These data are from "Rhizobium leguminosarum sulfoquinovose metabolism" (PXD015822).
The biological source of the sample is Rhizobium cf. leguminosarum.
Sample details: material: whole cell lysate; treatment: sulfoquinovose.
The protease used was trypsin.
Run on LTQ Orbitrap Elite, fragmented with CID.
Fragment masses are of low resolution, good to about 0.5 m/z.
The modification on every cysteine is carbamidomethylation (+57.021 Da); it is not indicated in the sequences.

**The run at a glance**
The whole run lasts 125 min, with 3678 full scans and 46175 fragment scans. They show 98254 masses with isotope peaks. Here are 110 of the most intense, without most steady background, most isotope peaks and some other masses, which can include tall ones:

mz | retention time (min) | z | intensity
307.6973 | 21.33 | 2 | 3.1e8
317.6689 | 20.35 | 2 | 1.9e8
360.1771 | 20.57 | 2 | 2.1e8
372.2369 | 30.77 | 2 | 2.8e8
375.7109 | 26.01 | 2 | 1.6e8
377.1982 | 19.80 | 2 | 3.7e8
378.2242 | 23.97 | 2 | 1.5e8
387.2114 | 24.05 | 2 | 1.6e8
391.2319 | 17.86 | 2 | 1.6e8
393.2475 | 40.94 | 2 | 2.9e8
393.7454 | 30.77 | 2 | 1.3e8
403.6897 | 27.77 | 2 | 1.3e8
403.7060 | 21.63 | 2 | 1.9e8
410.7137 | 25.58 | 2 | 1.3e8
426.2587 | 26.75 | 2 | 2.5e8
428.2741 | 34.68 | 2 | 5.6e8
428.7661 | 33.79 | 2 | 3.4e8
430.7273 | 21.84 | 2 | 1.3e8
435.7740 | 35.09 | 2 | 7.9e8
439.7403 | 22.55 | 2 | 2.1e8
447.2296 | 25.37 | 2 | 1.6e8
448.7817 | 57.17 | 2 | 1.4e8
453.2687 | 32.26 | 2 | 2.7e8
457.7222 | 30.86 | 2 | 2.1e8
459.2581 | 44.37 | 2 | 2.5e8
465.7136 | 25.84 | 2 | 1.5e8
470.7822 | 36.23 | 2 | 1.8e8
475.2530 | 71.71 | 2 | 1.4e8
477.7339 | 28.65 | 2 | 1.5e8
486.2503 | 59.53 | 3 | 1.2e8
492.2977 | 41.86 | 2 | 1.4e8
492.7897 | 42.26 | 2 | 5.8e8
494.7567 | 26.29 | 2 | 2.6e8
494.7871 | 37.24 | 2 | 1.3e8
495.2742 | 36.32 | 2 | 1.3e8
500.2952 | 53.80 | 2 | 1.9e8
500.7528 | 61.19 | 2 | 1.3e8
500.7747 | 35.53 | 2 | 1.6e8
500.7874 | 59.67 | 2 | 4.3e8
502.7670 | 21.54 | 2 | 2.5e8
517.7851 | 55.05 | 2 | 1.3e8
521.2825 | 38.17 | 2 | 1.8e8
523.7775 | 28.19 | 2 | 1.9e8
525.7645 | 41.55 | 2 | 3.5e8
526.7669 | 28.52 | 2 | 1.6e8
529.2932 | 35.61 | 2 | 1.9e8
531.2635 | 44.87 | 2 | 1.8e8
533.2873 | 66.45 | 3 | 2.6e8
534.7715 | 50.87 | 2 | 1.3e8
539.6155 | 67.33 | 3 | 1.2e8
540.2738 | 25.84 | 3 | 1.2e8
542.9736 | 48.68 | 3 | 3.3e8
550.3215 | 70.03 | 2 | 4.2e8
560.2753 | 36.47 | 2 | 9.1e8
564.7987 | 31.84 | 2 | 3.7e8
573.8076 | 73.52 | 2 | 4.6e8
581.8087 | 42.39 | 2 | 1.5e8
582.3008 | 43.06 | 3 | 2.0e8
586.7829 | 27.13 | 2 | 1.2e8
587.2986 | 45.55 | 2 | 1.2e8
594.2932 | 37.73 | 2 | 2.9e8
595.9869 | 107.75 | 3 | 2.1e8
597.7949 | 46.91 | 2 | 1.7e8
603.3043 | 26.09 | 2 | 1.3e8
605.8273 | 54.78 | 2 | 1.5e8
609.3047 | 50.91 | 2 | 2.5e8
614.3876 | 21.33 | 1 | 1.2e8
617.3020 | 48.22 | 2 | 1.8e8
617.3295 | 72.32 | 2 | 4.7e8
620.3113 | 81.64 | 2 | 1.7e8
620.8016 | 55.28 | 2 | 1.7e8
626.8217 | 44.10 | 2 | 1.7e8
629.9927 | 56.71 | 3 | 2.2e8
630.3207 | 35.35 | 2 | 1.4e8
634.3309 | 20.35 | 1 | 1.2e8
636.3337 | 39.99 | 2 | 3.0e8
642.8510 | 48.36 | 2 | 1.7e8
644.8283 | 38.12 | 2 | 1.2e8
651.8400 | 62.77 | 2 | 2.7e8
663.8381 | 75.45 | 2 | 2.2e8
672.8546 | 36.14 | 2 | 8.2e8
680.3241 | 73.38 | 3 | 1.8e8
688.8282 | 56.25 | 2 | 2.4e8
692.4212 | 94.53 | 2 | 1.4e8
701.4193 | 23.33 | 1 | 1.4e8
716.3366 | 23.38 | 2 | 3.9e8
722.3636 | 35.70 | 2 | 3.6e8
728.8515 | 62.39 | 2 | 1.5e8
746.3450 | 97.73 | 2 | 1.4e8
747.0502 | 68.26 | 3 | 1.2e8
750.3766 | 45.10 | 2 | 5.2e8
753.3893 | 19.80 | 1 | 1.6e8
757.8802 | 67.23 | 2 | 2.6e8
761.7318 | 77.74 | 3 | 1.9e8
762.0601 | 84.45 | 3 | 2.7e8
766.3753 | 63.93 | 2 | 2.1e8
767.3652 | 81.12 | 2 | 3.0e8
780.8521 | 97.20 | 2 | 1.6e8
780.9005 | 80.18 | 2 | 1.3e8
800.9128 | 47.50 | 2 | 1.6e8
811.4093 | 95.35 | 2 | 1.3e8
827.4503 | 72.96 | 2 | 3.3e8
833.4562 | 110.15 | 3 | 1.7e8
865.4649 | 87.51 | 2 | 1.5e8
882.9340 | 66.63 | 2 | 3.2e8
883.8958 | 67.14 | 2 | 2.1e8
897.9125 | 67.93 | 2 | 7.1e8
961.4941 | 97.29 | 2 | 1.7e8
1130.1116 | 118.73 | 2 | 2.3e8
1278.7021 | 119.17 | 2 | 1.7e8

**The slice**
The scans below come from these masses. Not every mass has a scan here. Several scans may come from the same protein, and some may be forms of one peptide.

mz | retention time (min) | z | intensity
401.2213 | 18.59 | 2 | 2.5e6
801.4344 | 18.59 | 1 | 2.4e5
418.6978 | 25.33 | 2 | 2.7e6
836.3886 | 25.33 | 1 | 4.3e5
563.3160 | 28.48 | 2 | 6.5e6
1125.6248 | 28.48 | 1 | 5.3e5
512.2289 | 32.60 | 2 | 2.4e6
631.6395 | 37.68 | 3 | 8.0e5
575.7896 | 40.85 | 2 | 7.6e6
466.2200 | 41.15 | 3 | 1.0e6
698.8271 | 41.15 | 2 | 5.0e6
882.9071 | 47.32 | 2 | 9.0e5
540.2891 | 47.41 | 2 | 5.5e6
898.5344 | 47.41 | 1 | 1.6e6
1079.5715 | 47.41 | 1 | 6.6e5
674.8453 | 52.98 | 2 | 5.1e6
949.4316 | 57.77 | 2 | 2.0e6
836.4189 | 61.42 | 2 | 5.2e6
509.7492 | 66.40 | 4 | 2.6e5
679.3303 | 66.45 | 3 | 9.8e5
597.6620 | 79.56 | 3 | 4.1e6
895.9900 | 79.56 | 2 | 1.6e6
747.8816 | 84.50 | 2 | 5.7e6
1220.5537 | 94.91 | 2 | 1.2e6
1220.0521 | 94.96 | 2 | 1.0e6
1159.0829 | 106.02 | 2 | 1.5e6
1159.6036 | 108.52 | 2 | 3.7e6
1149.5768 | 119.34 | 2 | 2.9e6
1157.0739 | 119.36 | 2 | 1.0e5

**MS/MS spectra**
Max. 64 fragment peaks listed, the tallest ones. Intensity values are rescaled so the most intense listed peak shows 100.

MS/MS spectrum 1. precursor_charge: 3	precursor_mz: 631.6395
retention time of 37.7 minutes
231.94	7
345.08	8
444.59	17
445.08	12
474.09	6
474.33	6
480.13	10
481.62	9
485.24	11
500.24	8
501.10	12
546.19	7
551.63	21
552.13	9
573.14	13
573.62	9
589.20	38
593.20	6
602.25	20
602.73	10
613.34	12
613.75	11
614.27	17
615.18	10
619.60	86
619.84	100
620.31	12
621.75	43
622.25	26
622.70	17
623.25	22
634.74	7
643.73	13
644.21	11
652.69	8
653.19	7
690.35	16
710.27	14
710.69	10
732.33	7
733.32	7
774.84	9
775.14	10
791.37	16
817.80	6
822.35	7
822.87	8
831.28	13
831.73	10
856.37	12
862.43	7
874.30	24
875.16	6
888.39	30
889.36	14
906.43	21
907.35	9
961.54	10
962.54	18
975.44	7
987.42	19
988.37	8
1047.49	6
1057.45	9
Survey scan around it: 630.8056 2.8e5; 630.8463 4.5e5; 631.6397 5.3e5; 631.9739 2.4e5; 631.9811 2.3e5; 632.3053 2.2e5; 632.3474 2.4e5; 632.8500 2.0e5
Likeliest peptide: KLATEDESIDTTDEIGR
How sure: confident, 99%
Marked peaks: y3 at 345.08 | y4 at 474.33 | b9-H2O^2 at 485.24 | b10^2 at 551.63 | y5 at 589.20 | b11-H2O^2 at 593.20 | b11^2 at 602.25 | b12-H2O^2 at 643.73 | b12^2 at 652.69 | y6 at 690.35 | b13^2 at 710.27 | b14^2 at 775.14 | y7 at 791.37 | b15-H2O^2 at 822.35 | b15^2 at 831.28 | b8-H2O at 856.37 | y8-H2O at 888.39 | y8-H2O 13C at 889.36 | y8 at 906.43 | y8 13C at 907.35 | b9 at 987.42 | b9 13C at 988.37

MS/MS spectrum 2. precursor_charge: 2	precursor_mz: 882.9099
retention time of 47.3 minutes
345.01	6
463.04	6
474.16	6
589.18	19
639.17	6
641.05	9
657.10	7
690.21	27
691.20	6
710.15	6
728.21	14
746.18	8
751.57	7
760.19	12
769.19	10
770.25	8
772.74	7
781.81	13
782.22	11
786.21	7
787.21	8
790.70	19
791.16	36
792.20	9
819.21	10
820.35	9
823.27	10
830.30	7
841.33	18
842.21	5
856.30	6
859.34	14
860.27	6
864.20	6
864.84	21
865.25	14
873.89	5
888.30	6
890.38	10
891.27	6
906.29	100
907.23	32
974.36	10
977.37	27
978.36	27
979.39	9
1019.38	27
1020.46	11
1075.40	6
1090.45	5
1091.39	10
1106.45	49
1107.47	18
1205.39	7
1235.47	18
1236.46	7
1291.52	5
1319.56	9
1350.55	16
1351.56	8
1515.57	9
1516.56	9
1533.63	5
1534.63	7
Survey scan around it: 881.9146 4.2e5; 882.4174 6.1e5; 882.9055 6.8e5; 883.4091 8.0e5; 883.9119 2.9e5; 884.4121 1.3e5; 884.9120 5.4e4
Against scan 1, this peptide measures about 128.09 Da lighter. Shared peaks include scan 1's y3, y4, y5, y6, y7 and y8. Moved by the same mass: that scan's b9 to 859.34 (b8 here).
Likeliest peptide: LATEDESIDTTDEIGR
How sure: confident, 99%
Marked peaks: y3 at 345.01 | y4 at 474.16 | y5 at 589.18 | b6-H2O at 641.05 | y6 at 690.21 | y6 13C at 691.20 | b7-H2O at 728.21 | b7 at 746.18 | y14-H2O^2 at 781.81 | y14^2 at 790.70 | y7 at 791.16 | y7 13C at 792.20 | b8-H2O at 841.33 | b8-H2O 13C at 842.21 | b8 at 859.34 | b8 13C at 860.27 | prec-H2O^2 at 873.89 | y8-H2O at 888.30 | y8 at 906.29 | y8 13C at 907.23 | b9 at 974.36 | y9 at 1019.38 | y9 13C at 1020.46 | b10 at 1075.40 | y10 at 1106.45 | y10 13C at 1107.47 | y11 at 1235.47 | y11 13C at 1236.46 | b12 at 1291.52 | y12 at 1350.55 | y12 13C at 1351.56 | b14-H2O at 1515.57 | b14-H2O 13C at 1516.56 | b14 at 1533.63

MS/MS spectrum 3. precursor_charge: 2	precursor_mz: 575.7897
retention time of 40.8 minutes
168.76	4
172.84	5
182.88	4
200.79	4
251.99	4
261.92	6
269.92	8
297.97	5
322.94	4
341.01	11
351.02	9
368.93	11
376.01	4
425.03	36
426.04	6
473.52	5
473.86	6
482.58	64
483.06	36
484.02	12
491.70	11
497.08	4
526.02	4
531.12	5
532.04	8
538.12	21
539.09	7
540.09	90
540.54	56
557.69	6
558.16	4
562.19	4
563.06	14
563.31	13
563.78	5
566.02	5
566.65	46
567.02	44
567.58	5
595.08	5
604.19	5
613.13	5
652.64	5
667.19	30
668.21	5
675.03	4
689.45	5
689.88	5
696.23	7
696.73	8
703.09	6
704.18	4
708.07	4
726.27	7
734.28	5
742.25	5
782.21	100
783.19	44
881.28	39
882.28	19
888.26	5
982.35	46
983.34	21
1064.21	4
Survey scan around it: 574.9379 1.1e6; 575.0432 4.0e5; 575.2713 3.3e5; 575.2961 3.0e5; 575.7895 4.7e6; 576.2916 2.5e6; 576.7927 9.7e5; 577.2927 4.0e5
Likeliest peptide: APTVDELYSR
How sure: confident, 99%
Marked peaks: b3-H2O at 251.99 | y2 at 261.92 | b3 at 269.92 | a4 at 341.01 | b4-H2O at 351.02 | b4 at 368.93 | y3 at 425.03 | y3 13C at 426.04 | y8^2 at 491.70 | y4 at 538.12 | y4 13C at 539.09 | y9^2 at 540.09 | prec-H2O^2 at 566.65 | b6-H2O at 595.08 | b6 at 613.13 | y5 at 667.19 | y5 13C at 668.21 | b7 at 726.27 | y6 at 782.21 | y6 13C at 783.19 | y7 at 881.28 | y7 13C at 882.28 | y8 at 982.35 | y8 13C at 983.34

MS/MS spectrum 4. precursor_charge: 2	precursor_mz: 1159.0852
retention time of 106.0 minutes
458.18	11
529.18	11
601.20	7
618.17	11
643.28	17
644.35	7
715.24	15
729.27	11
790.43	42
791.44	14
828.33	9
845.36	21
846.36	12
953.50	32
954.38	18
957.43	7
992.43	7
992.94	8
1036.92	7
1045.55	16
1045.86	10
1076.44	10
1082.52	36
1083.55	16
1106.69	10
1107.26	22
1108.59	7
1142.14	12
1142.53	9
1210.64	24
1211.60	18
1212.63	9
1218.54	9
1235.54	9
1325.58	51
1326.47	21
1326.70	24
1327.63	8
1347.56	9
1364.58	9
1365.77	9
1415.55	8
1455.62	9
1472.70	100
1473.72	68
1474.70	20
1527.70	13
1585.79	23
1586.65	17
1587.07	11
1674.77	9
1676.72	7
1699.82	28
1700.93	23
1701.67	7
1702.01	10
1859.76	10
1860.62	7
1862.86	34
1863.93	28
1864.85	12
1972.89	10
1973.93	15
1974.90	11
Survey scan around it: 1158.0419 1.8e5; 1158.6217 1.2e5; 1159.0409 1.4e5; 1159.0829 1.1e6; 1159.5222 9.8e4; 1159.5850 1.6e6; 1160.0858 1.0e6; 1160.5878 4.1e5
Likeliest peptide: VQAGVYNIFDQEYFNALAVR
How sure: confident, 99%
Marked peaks: y4 at 458.18 | y5 at 529.18 | b6-NH3 at 601.20 | b6 at 618.17 | y6 at 643.28 | y6 13C at 644.35 | b7-NH3 at 715.24 | y7 at 790.43 | y7 13C at 791.44 | b8-NH3 at 828.33 | b8 at 845.36 | b8 13C at 846.36 | y8 at 953.50 | y8 13C at 954.38 | b9 at 992.43 | y18^2 at 1045.55 | y9 at 1082.52 | y9 13C at 1083.55 | y10 at 1210.64 | y10 13C at 1211.60 | b11-NH3 at 1218.54 | b11 at 1235.54 | y11 at 1325.58 | y11 13C at 1326.47 | b12-NH3 at 1347.56 | b12 at 1364.58 | b12 13C at 1365.77 | y12-NH3 at 1455.62 | y12 at 1472.70 | y12 13C at 1473.72 | b13 at 1527.70 | y13 at 1585.79 | y13 13C at 1586.65 | b14 at 1674.77 | y14 at 1699.82 | y14 13C at 1700.93 | b16 at 1859.76 | b16 13C at 1860.62 | y15 at 1862.86 | y15 13C at 1863.93 | b17 at 1972.89 | b17 13C at 1973.93

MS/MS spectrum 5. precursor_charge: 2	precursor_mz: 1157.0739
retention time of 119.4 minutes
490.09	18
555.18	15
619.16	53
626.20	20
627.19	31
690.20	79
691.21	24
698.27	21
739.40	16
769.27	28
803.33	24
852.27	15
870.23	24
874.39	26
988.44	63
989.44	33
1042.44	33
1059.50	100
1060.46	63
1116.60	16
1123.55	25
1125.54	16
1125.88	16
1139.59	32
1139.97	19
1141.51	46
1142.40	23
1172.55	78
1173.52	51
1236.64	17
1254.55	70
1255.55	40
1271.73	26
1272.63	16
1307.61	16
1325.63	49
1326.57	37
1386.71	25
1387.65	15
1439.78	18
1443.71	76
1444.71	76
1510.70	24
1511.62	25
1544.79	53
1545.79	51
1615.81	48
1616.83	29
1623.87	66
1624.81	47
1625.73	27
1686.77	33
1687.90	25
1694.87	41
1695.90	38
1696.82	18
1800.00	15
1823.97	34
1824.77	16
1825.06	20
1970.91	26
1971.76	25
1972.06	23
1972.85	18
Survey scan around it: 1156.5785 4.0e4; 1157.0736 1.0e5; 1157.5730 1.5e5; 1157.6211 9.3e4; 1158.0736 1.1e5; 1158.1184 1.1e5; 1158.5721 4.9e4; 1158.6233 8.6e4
Likeliest peptide: DPDSVIAATGDVIANALAEM[+15.9949]APR
How sure: confident, 99%
Marked peaks: y4 at 490.09 | y5 at 619.16 | b6 at 627.19 | y6 at 690.20 | y6 13C at 691.21 | b7 at 698.27 | b8 at 769.27 | y7 at 803.33 | b9-H2O at 852.27 | y8 at 874.39 | y9 at 988.44 | y9 13C at 989.44 | b11 at 1042.44 | y10 at 1059.50 | y10 13C at 1060.46 | b12-H2O at 1123.55 | b12 at 1141.51 | b12 13C at 1142.40 | y11 at 1172.55 | y11 13C at 1173.52 | b13-H2O at 1236.64 | b13 at 1254.55 | b13 13C at 1255.55 | y12 at 1271.73 | y12 13C at 1272.63 | b14-H2O at 1307.61 | b14 at 1325.63 | b14 13C at 1326.57 | y13 at 1386.71 | y13 13C at 1387.65 | b15 at 1439.78 | y14 at 1443.71 | y14 13C at 1444.71 | b16 at 1510.70 | b16 13C at 1511.62 | y15 at 1544.79 | y15 13C at 1545.79 | y16 at 1615.81 | y16 13C at 1616.83 | b17 at 1623.87 | b17 13C at 1624.81 | y17 at 1686.77 | y17 13C at 1687.90 | b18 at 1694.87 | b18 13C at 1695.90 | y18 at 1800.00 | b19 at 1823.97 | b19 13C at 1824.77 | b20 at 1970.91 | b20 13C at 1971.76

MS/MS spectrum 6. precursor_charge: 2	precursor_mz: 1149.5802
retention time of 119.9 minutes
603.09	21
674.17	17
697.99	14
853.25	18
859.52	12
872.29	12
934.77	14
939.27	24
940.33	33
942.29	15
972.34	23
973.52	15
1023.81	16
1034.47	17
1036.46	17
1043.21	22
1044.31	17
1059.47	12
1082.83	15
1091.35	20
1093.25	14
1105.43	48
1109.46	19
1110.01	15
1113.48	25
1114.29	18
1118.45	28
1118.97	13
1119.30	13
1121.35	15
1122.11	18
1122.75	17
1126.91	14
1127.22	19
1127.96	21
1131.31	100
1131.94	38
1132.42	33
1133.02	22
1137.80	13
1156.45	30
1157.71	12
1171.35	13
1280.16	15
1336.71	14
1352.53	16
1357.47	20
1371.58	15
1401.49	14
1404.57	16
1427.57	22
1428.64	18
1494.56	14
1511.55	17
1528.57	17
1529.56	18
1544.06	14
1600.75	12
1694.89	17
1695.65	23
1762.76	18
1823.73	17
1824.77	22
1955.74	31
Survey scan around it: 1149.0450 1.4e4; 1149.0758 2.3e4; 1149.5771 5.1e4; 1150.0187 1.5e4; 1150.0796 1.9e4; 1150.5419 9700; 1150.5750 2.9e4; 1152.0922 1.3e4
Compared with scan 5, the neutral mass is about 14.99 Da lighter. Recurring here: scan 5's b7. Shifted by that mass: scan 5's b20 to 1955.74, y13 to 1371.58, y15 to 1529.56, y16 to 1600.75.
Likeliest peptide: DPDSVIAATGDVIAN[+0.9840]ALAEMAPR
How sure: likely, 75%
Other candidates: DPDSVIAATGDVIANALAEMAPR isolated at M+1, unlikely, 15%
A deamidated peptide is hard to tell from a heavier isotope of the unmodified one.
Marked peaks for the first candidate: y5 at 603.09 | y6 at 674.17 | b7 at 697.99 | y19^2 at 942.29 | y13 at 1371.58 | b16-NH3 at 1494.56 | b16 at 1511.55 | y15 at 1529.56 | y16 at 1600.75 | b18 at 1695.65 | b19 at 1824.77 | b20 at 1955.74

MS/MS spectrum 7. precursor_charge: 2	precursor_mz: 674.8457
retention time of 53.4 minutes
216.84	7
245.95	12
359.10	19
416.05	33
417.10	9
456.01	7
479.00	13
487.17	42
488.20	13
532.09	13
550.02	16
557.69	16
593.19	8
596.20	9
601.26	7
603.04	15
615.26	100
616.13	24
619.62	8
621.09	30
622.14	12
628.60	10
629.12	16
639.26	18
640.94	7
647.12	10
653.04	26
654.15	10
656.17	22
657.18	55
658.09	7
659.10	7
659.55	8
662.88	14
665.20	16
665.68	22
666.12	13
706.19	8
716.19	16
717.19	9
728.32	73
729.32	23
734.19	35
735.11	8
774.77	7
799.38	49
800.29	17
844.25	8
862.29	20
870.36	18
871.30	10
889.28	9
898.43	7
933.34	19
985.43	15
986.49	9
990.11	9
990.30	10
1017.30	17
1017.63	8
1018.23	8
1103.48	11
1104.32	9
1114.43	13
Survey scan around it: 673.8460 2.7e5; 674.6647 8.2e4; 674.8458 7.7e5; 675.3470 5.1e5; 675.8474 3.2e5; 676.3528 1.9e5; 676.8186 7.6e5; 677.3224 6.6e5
Likeliest peptide: FSEDAAIQAGLAR
How sure: confident, 99%
Marked peaks: b2-H2O at 216.84 | y2 at 245.95 | y3 at 359.10 | y4 at 416.05 | y4 13C at 417.10 | b4 at 479.00 | y5 at 487.17 | y5 13C at 488.20 | b5-H2O at 532.09 | b5 at 550.02 | y11^2 at 557.69 | y12^2 at 601.26 | b6-H2O at 603.04 | y6 at 615.26 | y6 13C at 616.13 | b6 at 621.09 | b6 13C at 622.14 | prec-H2O^2 at 665.68 | a7 at 706.19 | b7-H2O at 716.19 | b7-H2O 13C at 717.19 | y7 at 728.32 | y7 13C at 729.32 | b7 at 734.19 | b7 13C at 735.11 | y8 at 799.38 | y8 13C at 800.29 | b8-H2O at 844.25 | b8 at 862.29 | y9 at 870.36 | y9 13C at 871.30 | b9 at 933.34 | y10 at 985.43 | y10 13C at 986.49 | b10 at 990.30 | b11 at 1103.48 | b11 13C at 1104.32 | y11 at 1114.43

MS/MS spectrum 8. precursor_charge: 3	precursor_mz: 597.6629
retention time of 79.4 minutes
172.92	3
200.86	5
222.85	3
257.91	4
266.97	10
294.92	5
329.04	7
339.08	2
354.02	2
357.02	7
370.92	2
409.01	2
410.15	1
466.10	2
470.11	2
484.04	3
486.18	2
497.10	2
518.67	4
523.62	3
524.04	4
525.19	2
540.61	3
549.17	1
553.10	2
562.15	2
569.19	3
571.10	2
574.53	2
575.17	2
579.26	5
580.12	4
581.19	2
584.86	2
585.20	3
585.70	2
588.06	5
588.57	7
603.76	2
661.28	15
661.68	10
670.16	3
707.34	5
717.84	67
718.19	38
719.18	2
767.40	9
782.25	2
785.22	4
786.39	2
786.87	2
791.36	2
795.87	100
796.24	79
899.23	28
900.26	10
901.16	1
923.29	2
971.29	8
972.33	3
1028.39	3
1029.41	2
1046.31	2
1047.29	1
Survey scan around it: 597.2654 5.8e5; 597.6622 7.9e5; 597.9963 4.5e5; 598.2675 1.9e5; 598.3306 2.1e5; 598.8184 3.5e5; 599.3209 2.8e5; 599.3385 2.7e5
Likeliest peptide: SLGVIDGIISEPLGGAHR
How sure: confident, 99%
Marked peaks: a2 at 172.92 | b2 at 200.86 | b3 at 257.91 | y2-NH3 at 294.92 | y7^2 at 354.02 | b4 at 357.02 | y10^2 at 518.67 | b6 at 585.20 | y12^2 at 603.76 | y13^2 at 661.28 | y7 at 707.34 | y14^2 at 717.84 | y15^2 at 767.40 | y16^2 at 795.87 | y9 at 923.29

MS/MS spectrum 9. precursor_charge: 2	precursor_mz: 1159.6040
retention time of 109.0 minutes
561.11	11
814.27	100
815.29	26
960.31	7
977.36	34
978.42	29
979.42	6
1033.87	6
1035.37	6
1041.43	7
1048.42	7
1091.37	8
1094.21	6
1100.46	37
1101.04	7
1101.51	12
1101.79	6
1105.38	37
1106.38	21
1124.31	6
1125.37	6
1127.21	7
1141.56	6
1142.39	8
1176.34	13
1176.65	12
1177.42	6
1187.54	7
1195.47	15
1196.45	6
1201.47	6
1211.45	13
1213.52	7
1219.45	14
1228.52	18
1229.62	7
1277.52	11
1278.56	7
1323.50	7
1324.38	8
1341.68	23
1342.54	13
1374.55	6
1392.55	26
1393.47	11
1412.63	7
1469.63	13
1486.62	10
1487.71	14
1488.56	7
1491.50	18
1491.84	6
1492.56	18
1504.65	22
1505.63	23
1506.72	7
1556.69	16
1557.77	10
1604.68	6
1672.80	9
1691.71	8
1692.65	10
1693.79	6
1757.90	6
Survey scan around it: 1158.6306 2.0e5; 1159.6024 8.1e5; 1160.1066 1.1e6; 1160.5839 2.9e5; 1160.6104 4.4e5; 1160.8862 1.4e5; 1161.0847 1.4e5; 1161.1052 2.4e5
Likeliest peptide: FGLPVISLVDTAGAYPGVGAEER
How sure: confident, 99%
Marked peaks: y5 at 561.11 | y8 at 814.27 | y8 13C at 815.29 | y9-NH3 at 960.31 | y9 at 977.36 | b10 at 1041.43 | y10 at 1048.42 | y11 at 1105.38 | y11 13C at 1106.38 | b11 at 1142.39 | y12 at 1176.34 | b12-H2O at 1195.47 | b12-H2O 13C at 1196.45 | b12 at 1213.52 | y13 at 1277.52 | y13 13C at 1278.56 | b14-H2O at 1323.50 | b14 at 1341.68 | b14 13C at 1342.54 | y14-H2O at 1374.55 | y14 at 1392.55 | y14 13C at 1393.47 | b15-H2O at 1486.62 | y15 at 1491.50 | b15 at 1504.65 | b15 13C at 1505.63 | y16 at 1604.68 | y17 at 1691.71 | y17 13C at 1692.65 | b18 at 1757.90

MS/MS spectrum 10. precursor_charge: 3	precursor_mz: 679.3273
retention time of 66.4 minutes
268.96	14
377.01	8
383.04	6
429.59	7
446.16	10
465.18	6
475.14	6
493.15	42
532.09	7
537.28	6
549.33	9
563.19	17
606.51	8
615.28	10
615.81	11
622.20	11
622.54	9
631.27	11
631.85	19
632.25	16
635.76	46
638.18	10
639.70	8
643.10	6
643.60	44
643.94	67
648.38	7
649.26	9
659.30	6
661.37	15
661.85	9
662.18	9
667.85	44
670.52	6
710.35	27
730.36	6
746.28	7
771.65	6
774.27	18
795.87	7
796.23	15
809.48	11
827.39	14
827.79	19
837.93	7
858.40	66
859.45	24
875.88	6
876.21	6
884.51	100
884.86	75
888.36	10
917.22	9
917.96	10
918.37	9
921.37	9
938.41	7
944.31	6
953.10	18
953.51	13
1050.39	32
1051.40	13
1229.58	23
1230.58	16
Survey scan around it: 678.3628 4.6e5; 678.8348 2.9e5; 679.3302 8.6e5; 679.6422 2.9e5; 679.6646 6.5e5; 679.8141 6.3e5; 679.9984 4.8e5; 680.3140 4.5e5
Likeliest peptide: MHNYLDFEKPISDLEGK
How sure: confident, 99%
Marked peaks: b2 at 268.96 | b3 at 383.04 | y8^2 at 429.59 | y4 at 446.16 | y10-H2O^2 at 549.33 | y6-NH3 or a5 at 631.27 | y11^2 at 631.85 | y16^3 at 635.76 | b10^2 at 638.18 | y6 at 648.38 | b5 at 659.30 | b6 at 774.27 | b13^2 at 796.23 | y14^2 at 827.79 | y8 at 858.40 | y8 13C at 859.45 | y15^2 at 884.51 | b15^2 at 917.22 | b7 at 921.37 | y16^2 at 953.10 | b8 at 1050.39 | b8 13C at 1051.40

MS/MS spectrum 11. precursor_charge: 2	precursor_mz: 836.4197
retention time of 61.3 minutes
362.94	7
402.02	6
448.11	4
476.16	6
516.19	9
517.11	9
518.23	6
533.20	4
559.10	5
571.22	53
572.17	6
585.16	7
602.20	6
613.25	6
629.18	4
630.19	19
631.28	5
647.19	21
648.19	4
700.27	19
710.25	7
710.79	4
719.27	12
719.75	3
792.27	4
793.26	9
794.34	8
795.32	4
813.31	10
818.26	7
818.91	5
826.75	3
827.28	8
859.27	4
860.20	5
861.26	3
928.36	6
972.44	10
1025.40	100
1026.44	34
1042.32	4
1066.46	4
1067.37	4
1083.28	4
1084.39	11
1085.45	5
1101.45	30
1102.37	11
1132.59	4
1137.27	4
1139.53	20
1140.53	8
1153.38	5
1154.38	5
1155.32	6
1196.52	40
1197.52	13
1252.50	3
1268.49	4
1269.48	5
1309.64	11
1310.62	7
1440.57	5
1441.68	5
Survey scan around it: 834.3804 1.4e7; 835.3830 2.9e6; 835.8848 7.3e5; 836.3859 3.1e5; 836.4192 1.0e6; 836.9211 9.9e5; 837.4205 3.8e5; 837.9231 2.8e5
Likeliest peptide: YAQLGNPDLEPEIGR
How sure: confident, 99%
Marked peaks: b3 at 362.94 | a4 at 448.11 | b4 at 476.16 | b5-NH3 at 516.19 | b5 at 533.20 | y5 at 571.22 | y5 13C at 572.17 | b6-H2O at 629.18 | b6-NH3 at 630.19 | b6-NH3 13C at 631.28 | b6 at 647.19 | b6 13C at 648.19 | y6 at 700.27 | y13^2 at 719.27 | y7 at 813.31 | prec-H2O^2 at 827.28 | b8 at 859.27 | y8 at 928.36 | b9 at 972.44 | y9 at 1025.40 | y9 13C at 1026.44 | b10-NH3 at 1084.39 | b10-NH3 13C at 1085.45 | b10 at 1101.45 | b10 13C at 1102.37 | y10 at 1139.53 | y10 13C at 1140.53 | y11 at 1196.52 | y11 13C at 1197.52 | y12 at 1309.64 | b13 at 1440.57 | b13 13C at 1441.68

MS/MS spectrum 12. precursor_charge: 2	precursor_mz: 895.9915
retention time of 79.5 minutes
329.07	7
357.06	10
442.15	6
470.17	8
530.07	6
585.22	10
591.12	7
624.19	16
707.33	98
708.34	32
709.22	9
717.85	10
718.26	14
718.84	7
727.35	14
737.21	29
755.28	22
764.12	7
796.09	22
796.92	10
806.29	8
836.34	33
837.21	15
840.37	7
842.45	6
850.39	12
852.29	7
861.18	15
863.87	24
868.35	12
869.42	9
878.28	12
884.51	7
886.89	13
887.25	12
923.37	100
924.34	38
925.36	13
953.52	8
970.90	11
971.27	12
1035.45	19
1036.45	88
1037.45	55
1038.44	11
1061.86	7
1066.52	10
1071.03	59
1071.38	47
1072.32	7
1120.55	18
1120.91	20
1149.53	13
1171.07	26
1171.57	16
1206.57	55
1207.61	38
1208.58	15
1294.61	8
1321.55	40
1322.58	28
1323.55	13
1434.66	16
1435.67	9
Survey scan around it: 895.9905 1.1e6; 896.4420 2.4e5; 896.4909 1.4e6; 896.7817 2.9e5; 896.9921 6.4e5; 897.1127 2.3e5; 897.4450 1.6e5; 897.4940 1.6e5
The same neutral mass as scan 8, in a different charge state and at about the same time. The peaks in common include that scan's b4, b6, y7, y9, y14^2 and y16^2.
Likeliest peptide: SLGVIDGIISEPLGGAHR
How sure: confident, 99%
Marked peaks: a4 at 329.07 | b4 at 357.06 | a5 at 442.15 | b5 at 470.17 | b6 at 585.22 | b7-H2O at 624.19 | y7 at 707.33 | y7 13C at 708.34 | y14^2 at 718.26 | a8 at 727.35 | b8 at 755.28 | y16^2 at 796.09 | y8 at 836.34 | y8 13C at 837.21 | a9 at 840.37 | b9-H2O at 850.39 | y17^2 at 852.29 | b9 at 868.35 | b9 13C at 869.42 | prec-H2O^2 at 886.89 | y9 at 923.37 | y9 13C at 924.34 | y10 at 1036.45 | y10 13C at 1037.45 | b11-H2O at 1066.52 | y11 at 1149.53 | y12 at 1206.57 | y12 13C at 1207.61 | b13 at 1294.61 | y13 at 1321.55 | y13 13C at 1322.58 | y14 at 1434.66 | y14 13C at 1435.67

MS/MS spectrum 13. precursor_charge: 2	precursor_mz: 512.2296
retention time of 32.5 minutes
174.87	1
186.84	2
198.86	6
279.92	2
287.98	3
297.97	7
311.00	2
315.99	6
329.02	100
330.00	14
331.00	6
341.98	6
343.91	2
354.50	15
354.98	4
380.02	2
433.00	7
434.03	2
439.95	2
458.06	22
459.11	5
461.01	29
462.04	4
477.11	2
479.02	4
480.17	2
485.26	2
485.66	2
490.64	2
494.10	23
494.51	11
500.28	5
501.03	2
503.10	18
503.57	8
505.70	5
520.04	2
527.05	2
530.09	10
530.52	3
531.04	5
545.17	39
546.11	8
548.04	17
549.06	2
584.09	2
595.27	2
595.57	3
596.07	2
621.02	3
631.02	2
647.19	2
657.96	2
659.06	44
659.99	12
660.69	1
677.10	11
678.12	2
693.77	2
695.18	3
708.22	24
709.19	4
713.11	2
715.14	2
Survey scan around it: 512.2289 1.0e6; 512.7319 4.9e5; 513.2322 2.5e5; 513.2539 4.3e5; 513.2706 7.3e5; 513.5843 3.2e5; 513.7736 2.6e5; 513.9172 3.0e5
Likeliest peptide: EWYSEPGR
How sure: confident, 99%
Marked peaks: a2 at 287.98 | b2-H2O at 297.97 | b2 at 315.99 | y3 at 329.02 | y6^2 at 354.50 | y4 at 458.06 | y4 13C at 459.11 | b3-H2O at 461.01 | b3-H2O 13C at 462.04 | b3 at 479.02 | prec-H2O^2 at 503.10 | y5-H2O at 527.05 | y5 at 545.17 | y5 13C at 546.11 | b4-H2O at 548.04 | b4-H2O 13C at 549.06 | b5-H2O at 677.10 | b5-H2O 13C at 678.12 | b5 at 695.18 | y6 at 708.22 | y6 13C at 709.19

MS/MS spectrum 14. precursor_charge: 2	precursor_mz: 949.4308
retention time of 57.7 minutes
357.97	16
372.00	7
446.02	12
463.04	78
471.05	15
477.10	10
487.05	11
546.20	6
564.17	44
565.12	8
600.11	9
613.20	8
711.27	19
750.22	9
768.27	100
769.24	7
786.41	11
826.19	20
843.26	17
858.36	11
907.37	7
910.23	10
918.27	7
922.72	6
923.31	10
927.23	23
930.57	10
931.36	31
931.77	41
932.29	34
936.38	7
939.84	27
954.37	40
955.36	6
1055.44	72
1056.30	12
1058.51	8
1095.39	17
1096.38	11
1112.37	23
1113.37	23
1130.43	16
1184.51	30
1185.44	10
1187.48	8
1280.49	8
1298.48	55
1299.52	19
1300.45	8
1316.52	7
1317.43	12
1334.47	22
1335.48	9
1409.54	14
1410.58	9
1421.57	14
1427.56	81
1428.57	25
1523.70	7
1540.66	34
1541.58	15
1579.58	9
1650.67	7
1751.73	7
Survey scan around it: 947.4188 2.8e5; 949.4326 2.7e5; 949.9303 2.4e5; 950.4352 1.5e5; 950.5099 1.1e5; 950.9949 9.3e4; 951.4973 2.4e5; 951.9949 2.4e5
Likeliest peptide: NNEIENETWGFSGTATK
How sure: confident, 99%
Marked peaks: b3 at 357.97 | b4 at 471.05 | y5 at 477.10 | y6-H2O at 546.20 | y6 at 564.17 | y6 13C at 565.12 | b5 at 600.11 | y7 at 711.27 | y8-H2O at 750.22 | y8 at 768.27 | y8 13C at 769.24 | b7-NH3 at 826.19 | b7 at 843.26 | b8-NH3 at 927.23 | y9-H2O at 936.38 | y9 at 954.37 | y9 13C at 955.36 | y10 at 1055.44 | y10 13C at 1056.30 | b9-H2O at 1112.37 | b9 at 1130.43 | y11 at 1184.51 | y11 13C at 1185.44 | b10 at 1187.48 | y12-H2O at 1280.49 | y12 at 1298.48 | y12 13C at 1299.52 | b11-H2O at 1316.52 | b11-NH3 at 1317.43 | b11 at 1334.47 | b11 13C at 1335.48 | y13-H2O at 1409.54 | y13-H2O 13C at 1410.58 | b12 at 1421.57 | y13 at 1427.56 | y13 13C at 1428.57 | y14-NH3 at 1523.70 | y14 at 1540.66 | y14 13C at 1541.58 | b14 at 1579.58 | b15 at 1650.67 | b16 at 1751.73

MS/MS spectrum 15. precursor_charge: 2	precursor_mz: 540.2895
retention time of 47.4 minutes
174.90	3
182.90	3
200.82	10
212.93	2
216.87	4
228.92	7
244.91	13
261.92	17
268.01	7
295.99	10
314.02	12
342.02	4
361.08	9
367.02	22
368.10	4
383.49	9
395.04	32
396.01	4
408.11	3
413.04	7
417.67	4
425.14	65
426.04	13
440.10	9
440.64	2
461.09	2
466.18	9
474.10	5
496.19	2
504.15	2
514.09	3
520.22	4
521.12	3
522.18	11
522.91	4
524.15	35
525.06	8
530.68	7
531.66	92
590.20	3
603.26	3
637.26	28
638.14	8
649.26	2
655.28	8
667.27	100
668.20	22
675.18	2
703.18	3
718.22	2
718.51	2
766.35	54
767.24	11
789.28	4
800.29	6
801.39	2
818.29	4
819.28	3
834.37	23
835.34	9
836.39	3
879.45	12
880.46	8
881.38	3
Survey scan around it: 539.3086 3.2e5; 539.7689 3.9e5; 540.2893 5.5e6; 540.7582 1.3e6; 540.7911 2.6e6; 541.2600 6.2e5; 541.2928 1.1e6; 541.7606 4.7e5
Likeliest peptide: EAIVEIYSR
How sure: confident, 99%
Marked peaks: b3-H2O at 295.99 | b3 at 314.02 | y3-NH3 at 408.11 | y3 at 425.14 | y3 13C at 426.04 | y7^2 at 440.10 | y4-H2O at 520.22 | b5-H2O at 524.15 | b5-H2O 13C at 525.06 | prec-H2O^2 at 531.66 | b6-H2O at 637.26 | b6-H2O 13C at 638.14 | y5-H2O at 649.26 | b6 at 655.28 | y5 at 667.27 | y5 13C at 668.20 | y6 at 766.35 | y6 13C at 767.24 | b7-H2O at 800.29 | b7-H2O 13C at 801.39 | b7 at 818.29 | y7 at 879.45 | y7 13C at 880.46

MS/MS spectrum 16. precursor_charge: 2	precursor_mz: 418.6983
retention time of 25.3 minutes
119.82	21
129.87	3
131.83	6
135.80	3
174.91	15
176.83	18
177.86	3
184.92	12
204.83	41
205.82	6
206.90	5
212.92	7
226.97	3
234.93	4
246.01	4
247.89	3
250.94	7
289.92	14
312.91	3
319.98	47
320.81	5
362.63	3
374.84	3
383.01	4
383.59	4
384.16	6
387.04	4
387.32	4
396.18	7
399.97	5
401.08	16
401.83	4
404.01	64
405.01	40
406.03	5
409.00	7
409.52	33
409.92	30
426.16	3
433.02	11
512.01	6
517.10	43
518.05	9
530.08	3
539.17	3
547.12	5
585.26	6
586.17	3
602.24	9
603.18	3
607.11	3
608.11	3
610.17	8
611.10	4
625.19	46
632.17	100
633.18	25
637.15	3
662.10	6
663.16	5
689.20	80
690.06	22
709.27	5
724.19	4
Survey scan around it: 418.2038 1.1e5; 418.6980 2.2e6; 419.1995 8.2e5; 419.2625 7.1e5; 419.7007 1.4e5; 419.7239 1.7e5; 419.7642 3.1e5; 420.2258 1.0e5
Likeliest peptide: FGDLNDR
How sure: confident, 99%
Marked peaks: y1 at 174.91 | a2 at 176.83 | b2 at 204.83 | y2 at 289.92 | b3 at 319.98 | y3-NH3 at 387.04 | y3 at 404.01 | prec-H2O^2 at 409.52 | b4 at 433.02 | y4 at 517.10 | y4 13C at 518.05 | b5-NH3 at 530.08 | b5 at 547.12 | y5 at 632.17 | y5 13C at 633.18 | b6 at 662.10 | y6 at 689.20 | y6 13C at 690.06

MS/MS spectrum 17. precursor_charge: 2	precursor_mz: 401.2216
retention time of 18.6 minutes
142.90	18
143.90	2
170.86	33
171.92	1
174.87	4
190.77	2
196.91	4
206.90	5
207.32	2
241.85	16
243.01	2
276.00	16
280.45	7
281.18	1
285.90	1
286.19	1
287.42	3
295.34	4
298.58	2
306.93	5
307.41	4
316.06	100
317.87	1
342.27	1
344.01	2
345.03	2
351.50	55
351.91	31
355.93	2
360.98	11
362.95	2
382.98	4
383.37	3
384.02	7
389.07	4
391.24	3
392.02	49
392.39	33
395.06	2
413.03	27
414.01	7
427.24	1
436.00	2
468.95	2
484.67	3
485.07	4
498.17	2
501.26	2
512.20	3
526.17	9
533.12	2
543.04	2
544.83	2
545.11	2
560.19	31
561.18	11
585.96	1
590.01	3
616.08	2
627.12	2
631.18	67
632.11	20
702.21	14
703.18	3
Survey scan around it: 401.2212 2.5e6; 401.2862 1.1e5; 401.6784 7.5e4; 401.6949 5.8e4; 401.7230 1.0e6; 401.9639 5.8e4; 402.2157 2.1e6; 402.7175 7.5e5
Likeliest peptide: VAAFHTR
How sure: confident, 99%
Marked peaks: a2 at 142.90 | b2 at 170.86 | y1 at 174.87 | b3 at 241.85 | y2 at 276.00 | y5^2 at 316.06 | y6^2 at 351.50 | b4 at 389.07 | prec-H2O^2 at 392.02 | y3 at 413.03 | y3 13C at 414.01 | a5 at 498.17 | b5 at 526.17 | y4 at 560.19 | y4 13C at 561.18 | y5 at 631.18 | y5 13C at 632.11 | y6 at 702.21 | y6 13C at 703.18

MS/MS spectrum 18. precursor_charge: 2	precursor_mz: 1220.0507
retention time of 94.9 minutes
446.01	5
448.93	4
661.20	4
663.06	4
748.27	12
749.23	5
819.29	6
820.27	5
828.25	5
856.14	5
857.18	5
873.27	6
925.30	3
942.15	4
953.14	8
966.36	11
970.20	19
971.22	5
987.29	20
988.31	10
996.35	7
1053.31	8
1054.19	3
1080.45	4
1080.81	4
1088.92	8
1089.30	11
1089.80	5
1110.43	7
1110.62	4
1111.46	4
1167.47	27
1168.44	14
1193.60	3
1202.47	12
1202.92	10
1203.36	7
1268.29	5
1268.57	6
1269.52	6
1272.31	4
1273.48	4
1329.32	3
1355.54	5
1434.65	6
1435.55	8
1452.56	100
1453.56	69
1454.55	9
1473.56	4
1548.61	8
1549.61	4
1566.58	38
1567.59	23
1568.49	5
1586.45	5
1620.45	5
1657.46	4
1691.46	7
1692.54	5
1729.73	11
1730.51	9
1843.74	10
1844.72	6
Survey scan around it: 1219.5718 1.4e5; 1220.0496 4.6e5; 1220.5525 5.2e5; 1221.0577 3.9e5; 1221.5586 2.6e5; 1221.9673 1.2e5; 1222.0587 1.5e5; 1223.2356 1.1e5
Likeliest peptide: FDWFNYNPSTGGSFASNTGLTR
How sure: confident, 99%
Marked peaks: b3 at 448.93 | y6 at 661.20 | y7 at 748.27 | y7 13C at 749.23 | y8 at 819.29 | b6-NH3 at 856.14 | b6 at 873.27 | y9 at 966.36 | b7-NH3 at 970.20 | b7-NH3 13C at 971.22 | b7 at 987.29 | b7 13C at 988.31 | y10 at 1053.31 | y10 13C at 1054.19 | y20^2 at 1089.30 | y11 at 1110.43 | y12 at 1167.47 | y12 13C at 1168.44 | y13 at 1268.57 | b10 at 1272.31 | b11 at 1329.32 | y14 at 1355.54 | y15-H2O at 1434.65 | y15-NH3 at 1435.55 | y15 at 1452.56 | y15 13C at 1453.56 | b13 at 1473.56 | y16-H2O at 1548.61 | y16 at 1566.58 | y16 13C at 1567.59 | b14 at 1620.45 | b15 at 1691.46 | b15 13C at 1692.54 | y17 at 1729.73 | y18 at 1843.74 | y18 13C at 1844.72

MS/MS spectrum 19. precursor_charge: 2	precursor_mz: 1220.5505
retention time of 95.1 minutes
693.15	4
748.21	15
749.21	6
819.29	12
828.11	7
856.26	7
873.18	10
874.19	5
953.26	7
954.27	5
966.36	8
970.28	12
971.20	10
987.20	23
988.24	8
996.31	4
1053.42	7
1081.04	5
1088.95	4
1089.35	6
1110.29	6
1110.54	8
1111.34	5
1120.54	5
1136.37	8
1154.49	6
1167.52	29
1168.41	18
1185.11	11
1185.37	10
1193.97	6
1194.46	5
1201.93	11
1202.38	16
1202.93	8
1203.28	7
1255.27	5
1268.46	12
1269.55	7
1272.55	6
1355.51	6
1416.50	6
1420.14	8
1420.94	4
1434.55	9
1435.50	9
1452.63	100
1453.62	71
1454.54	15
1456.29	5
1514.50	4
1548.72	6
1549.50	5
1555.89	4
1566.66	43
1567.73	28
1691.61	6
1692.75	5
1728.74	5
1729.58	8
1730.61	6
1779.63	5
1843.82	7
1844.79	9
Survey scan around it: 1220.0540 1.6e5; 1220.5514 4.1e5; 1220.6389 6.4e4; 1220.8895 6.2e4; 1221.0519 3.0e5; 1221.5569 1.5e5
Likeliest peptide: FDWFNYNPSTGGSFASNTGLTR isolated at M+1
How sure: probable, 85%
Other candidates: FDWFNYN[+0.9840]PSTGGSFASNTGLTR, unlikely, 10%
A deamidated peptide is hard to tell from a heavier isotope of the unmodified one.
Marked peaks for the first candidate: b5-NH3 at 693.15 | y7 at 748.21 | y7 13C at 749.21 | y8 at 819.29 | b6 at 873.18 | b6 13C at 874.19 | y9 at 966.36 | b7-NH3 at 970.28 | b7-NH3 13C at 971.20 | b7 at 987.20 | b7 13C at 988.24 | y10 at 1053.42 | y20^2 at 1088.95 | y11 at 1110.54 | y11 13C at 1111.34 | y12 at 1167.52 | y12 13C at 1168.41 | b10-NH3 at 1255.27 | y13 at 1268.46 | y13 13C at 1269.55 | b10 at 1272.55 | y14 at 1355.51 | y15-H2O at 1434.55 | y15-NH3 at 1435.50 | y15 at 1452.63 | y15 13C at 1453.62 | y16-H2O at 1548.72 | y16 at 1566.66 | y16 13C at 1567.73 | b15 at 1691.61 | b15 13C at 1692.75 | y17 at 1729.58 | y17 13C at 1730.61 | y18 at 1843.82 | y18 13C at 1844.79

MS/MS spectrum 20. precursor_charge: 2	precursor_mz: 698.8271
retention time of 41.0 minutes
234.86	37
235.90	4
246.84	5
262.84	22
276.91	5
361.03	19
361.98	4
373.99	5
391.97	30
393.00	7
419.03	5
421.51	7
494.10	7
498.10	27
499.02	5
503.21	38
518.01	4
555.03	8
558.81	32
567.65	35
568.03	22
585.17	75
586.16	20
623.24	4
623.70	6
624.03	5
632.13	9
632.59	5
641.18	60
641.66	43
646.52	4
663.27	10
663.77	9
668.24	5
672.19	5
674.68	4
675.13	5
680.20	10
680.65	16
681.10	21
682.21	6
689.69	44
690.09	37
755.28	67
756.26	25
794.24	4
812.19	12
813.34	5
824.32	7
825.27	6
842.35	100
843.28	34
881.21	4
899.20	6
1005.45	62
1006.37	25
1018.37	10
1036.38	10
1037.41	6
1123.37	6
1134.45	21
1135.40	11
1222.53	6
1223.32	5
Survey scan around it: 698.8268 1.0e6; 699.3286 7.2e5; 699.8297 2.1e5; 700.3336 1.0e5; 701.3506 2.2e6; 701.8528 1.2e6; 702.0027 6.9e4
Likeliest peptide: DFEYSGLSHSVR
How sure: confident, 99%
Marked peaks: a2 at 234.86 | b2 at 262.84 | y3 at 361.03 | y3 13C at 361.98 | b3-H2O at 373.99 | b3 at 391.97 | b3 13C at 393.00 | y8^2 at 421.51 | y4 at 498.10 | y4 13C at 499.02 | y9^2 at 503.21 | b4 at 555.03 | y10-H2O^2 at 558.81 | y10^2 at 567.65 | y5 at 585.17 | y5 13C at 586.16 | b5-H2O at 624.03 | y11-H2O^2 at 632.13 | y11^2 at 641.18 | y6-H2O at 680.20 | b6-H2O at 681.10 | b6-H2O 13C at 682.21 | prec-H2O^2 at 689.69 | y7 at 755.28 | y7 13C at 756.26 | b7-H2O at 794.24 | b7 at 812.19 | b7 13C at 813.34 | y8-H2O at 824.32 | y8 at 842.35 | y8 13C at 843.28 | b8-H2O at 881.21 | b8 at 899.20 | y9 at 1005.45 | y9 13C at 1006.37 | b9-H2O at 1018.37 | b9 at 1036.38 | b9 13C at 1037.41 | b10 at 1123.37 | y10 at 1134.45 | y10 13C at 1135.40 | b11 at 1222.53

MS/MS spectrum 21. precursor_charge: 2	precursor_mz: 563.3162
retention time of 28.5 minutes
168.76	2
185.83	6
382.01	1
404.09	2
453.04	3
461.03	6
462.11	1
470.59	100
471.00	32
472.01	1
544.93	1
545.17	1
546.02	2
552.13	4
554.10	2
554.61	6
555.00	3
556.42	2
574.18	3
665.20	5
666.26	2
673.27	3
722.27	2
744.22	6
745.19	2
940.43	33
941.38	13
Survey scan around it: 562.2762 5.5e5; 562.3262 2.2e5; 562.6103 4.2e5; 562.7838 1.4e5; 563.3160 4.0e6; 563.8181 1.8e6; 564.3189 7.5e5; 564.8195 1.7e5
Likeliest peptide: GQPVAVIGQEK
How sure: confident, 99%
Marked peaks: b2-NH3 at 168.76 | b2 at 185.83 | b4 at 382.01 | y3 at 404.09 | b5 at 453.04 | y4 at 461.03 | y4 13C at 462.11 | y9^2 at 470.59 | b6 at 552.13 | y5 at 574.18 | b7 at 665.20 | b7 13C at 666.26 | y6 at 673.27 | b8 at 722.27 | y7 at 744.22 | y7 13C at 745.19 | y9 at 940.43 | y9 13C at 941.38

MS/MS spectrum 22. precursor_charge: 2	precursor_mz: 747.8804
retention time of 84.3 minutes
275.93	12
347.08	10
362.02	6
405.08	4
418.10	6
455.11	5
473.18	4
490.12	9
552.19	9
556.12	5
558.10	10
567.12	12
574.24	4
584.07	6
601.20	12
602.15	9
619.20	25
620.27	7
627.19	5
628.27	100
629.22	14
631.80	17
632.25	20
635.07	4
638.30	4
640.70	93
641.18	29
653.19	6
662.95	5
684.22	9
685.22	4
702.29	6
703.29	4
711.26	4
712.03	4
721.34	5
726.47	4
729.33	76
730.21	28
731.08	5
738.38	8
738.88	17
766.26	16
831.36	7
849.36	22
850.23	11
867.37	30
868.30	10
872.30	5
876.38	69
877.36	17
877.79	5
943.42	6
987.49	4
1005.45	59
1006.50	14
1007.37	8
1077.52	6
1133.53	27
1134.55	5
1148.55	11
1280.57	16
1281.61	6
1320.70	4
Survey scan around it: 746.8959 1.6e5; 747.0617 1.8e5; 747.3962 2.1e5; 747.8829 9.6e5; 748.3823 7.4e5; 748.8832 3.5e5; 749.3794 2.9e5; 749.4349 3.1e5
Likeliest peptide: TLFQEFTPLAGDR
How sure: confident, 99%
Marked peaks: y3 at 347.08 | b3 at 362.02 | y4 at 418.10 | b4-NH3 at 473.18 | b4 at 490.12 | b5-H2O at 601.20 | b5 at 619.20 | b5 13C at 620.27 | y6 at 628.27 | y6 13C at 629.22 | y11-H2O^2 at 631.80 | y11^2 at 640.70 | y7-H2O at 711.26 | y7 at 729.33 | y7 13C at 730.21 | prec-H2O^2 at 738.88 | b6 at 766.26 | b7-H2O at 849.36 | b7-H2O 13C at 850.23 | b7 at 867.37 | b7 13C at 868.30 | y8 at 876.38 | y8 13C at 877.36 | y9-H2O at 987.49 | y9 at 1005.45 | y9 13C at 1006.50 | b9 at 1077.52 | y10 at 1133.53 | y10 13C at 1134.55 | b10 at 1148.55 | y11 at 1280.57 | y11 13C at 1281.61 | b12 at 1320.70

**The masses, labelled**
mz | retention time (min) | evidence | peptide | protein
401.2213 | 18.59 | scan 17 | VAAFHTR | TonB-dependent hemoglobin/transferrin/lactoferrin family receptor (A0A7Y2W6E7)
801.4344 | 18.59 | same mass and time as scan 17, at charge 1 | VAAFHTR | TonB-dependent hemoglobin/transferrin/lactoferrin family receptor (A0A7Y2W6E7)
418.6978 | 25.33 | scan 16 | FGDLNDR | TonB-dependent hemoglobin/transferrin/lactoferrin family receptor (A0A7Y2W6E7)
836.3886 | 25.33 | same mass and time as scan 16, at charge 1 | FGDLNDR | TonB-dependent hemoglobin/transferrin/lactoferrin family receptor (A0A7Y2W6E7)
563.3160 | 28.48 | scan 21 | GQPVAVIGQEK | accA
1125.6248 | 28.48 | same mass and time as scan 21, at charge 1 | GQPVAVIGQEK | accA
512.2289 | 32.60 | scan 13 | EWYSEPGR | TonB-dependent hemoglobin/transferrin/lactoferrin family receptor (A0A7Y2W6E7)
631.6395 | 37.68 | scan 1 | KLATEDESIDTTDEIGR | accA
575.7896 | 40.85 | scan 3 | APTVDELYSR | TonB-dependent hemoglobin/transferrin/lactoferrin family receptor (A0A7Y2W6E7)
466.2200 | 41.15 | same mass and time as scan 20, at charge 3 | DFEYSGLSHSVR | TonB-dependent hemoglobin/transferrin/lactoferrin family receptor (A0A7Y2W6E7)
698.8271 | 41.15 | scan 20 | DFEYSGLSHSVR | TonB-dependent hemoglobin/transferrin/lactoferrin family receptor (A0A7Y2W6E7)
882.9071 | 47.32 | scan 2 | LATEDESIDTTDEIGR | accA
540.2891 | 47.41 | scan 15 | EAIVEIYSR | accA
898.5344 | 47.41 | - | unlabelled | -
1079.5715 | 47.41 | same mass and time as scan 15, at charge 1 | EAIVEIYSR | accA
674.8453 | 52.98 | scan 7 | FSEDAAIQAGLAR | accA
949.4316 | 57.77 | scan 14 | NNEIENETWGFSGTATK | TonB-dependent hemoglobin/transferrin/lactoferrin family receptor (A0A7Y2W6E7)
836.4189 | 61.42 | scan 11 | YAQLGNPDLEPEIGR | TonB-dependent hemoglobin/transferrin/lactoferrin family receptor (A0A7Y2W6E7)
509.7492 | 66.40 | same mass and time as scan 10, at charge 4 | MHNYLDFEKPISDLEGK | accA
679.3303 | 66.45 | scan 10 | MHNYLDFEKPISDLEGK | accA
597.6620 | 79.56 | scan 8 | SLGVIDGIISEPLGGAHR | accA
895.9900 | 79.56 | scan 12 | SLGVIDGIISEPLGGAHR | accA
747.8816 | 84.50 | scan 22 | TLFQEFTPLAGDR | accA
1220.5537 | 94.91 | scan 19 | FDWFNYNPSTGGSFASNTGLTR isolated at M+1 | TonB-dependent hemoglobin/transferrin/lactoferrin family receptor (A0A7Y2W6E7)
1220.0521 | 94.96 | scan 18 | FDWFNYNPSTGGSFASNTGLTR | TonB-dependent hemoglobin/transferrin/lactoferrin family receptor (A0A7Y2W6E7)
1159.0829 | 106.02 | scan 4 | VQAGVYNIFDQEYFNALAVR | TonB-dependent hemoglobin/transferrin/lactoferrin family receptor (A0A7Y2W6E7)
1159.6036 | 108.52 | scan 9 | FGLPVISLVDTAGAYPGVGAEER | accA
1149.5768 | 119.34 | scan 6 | DPDSVIAATGDVIAN[+0.9840]ALAEMAPR (uncertain) | accA
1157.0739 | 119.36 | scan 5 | DPDSVIAATGDVIANALAEM[+15.9949]APR | accA

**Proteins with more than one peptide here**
- Scans 1, 2, 5, 6, 7, 8, 9, 10, 12, 15, 21 and 22: 10 peptides of Acetyl-coenzyme A carboxylase carboxyl transferase subunit alpha (accA, A0A7Y2W808, Rhizobium laguerreae). These scans cover residues 1-17, 23-39, 46-54, 78-90, 92-104, 107-117, 150-172 and 257-297 of its 317 residues.
- Scans 3, 4, 11, 13, 14, 16, 17, 18, 19 and 20: 9 peptides of TonB-dependent hemoglobin/transferrin/lactoferrin family receptor (HLI17_18505, A0A7Y2W6E7, Rhizobium laguerreae). These scans cover residues 359-387, 451-479, 510-519, 527-541, 558-564, 700-719 and 733-740 of its 750 residues.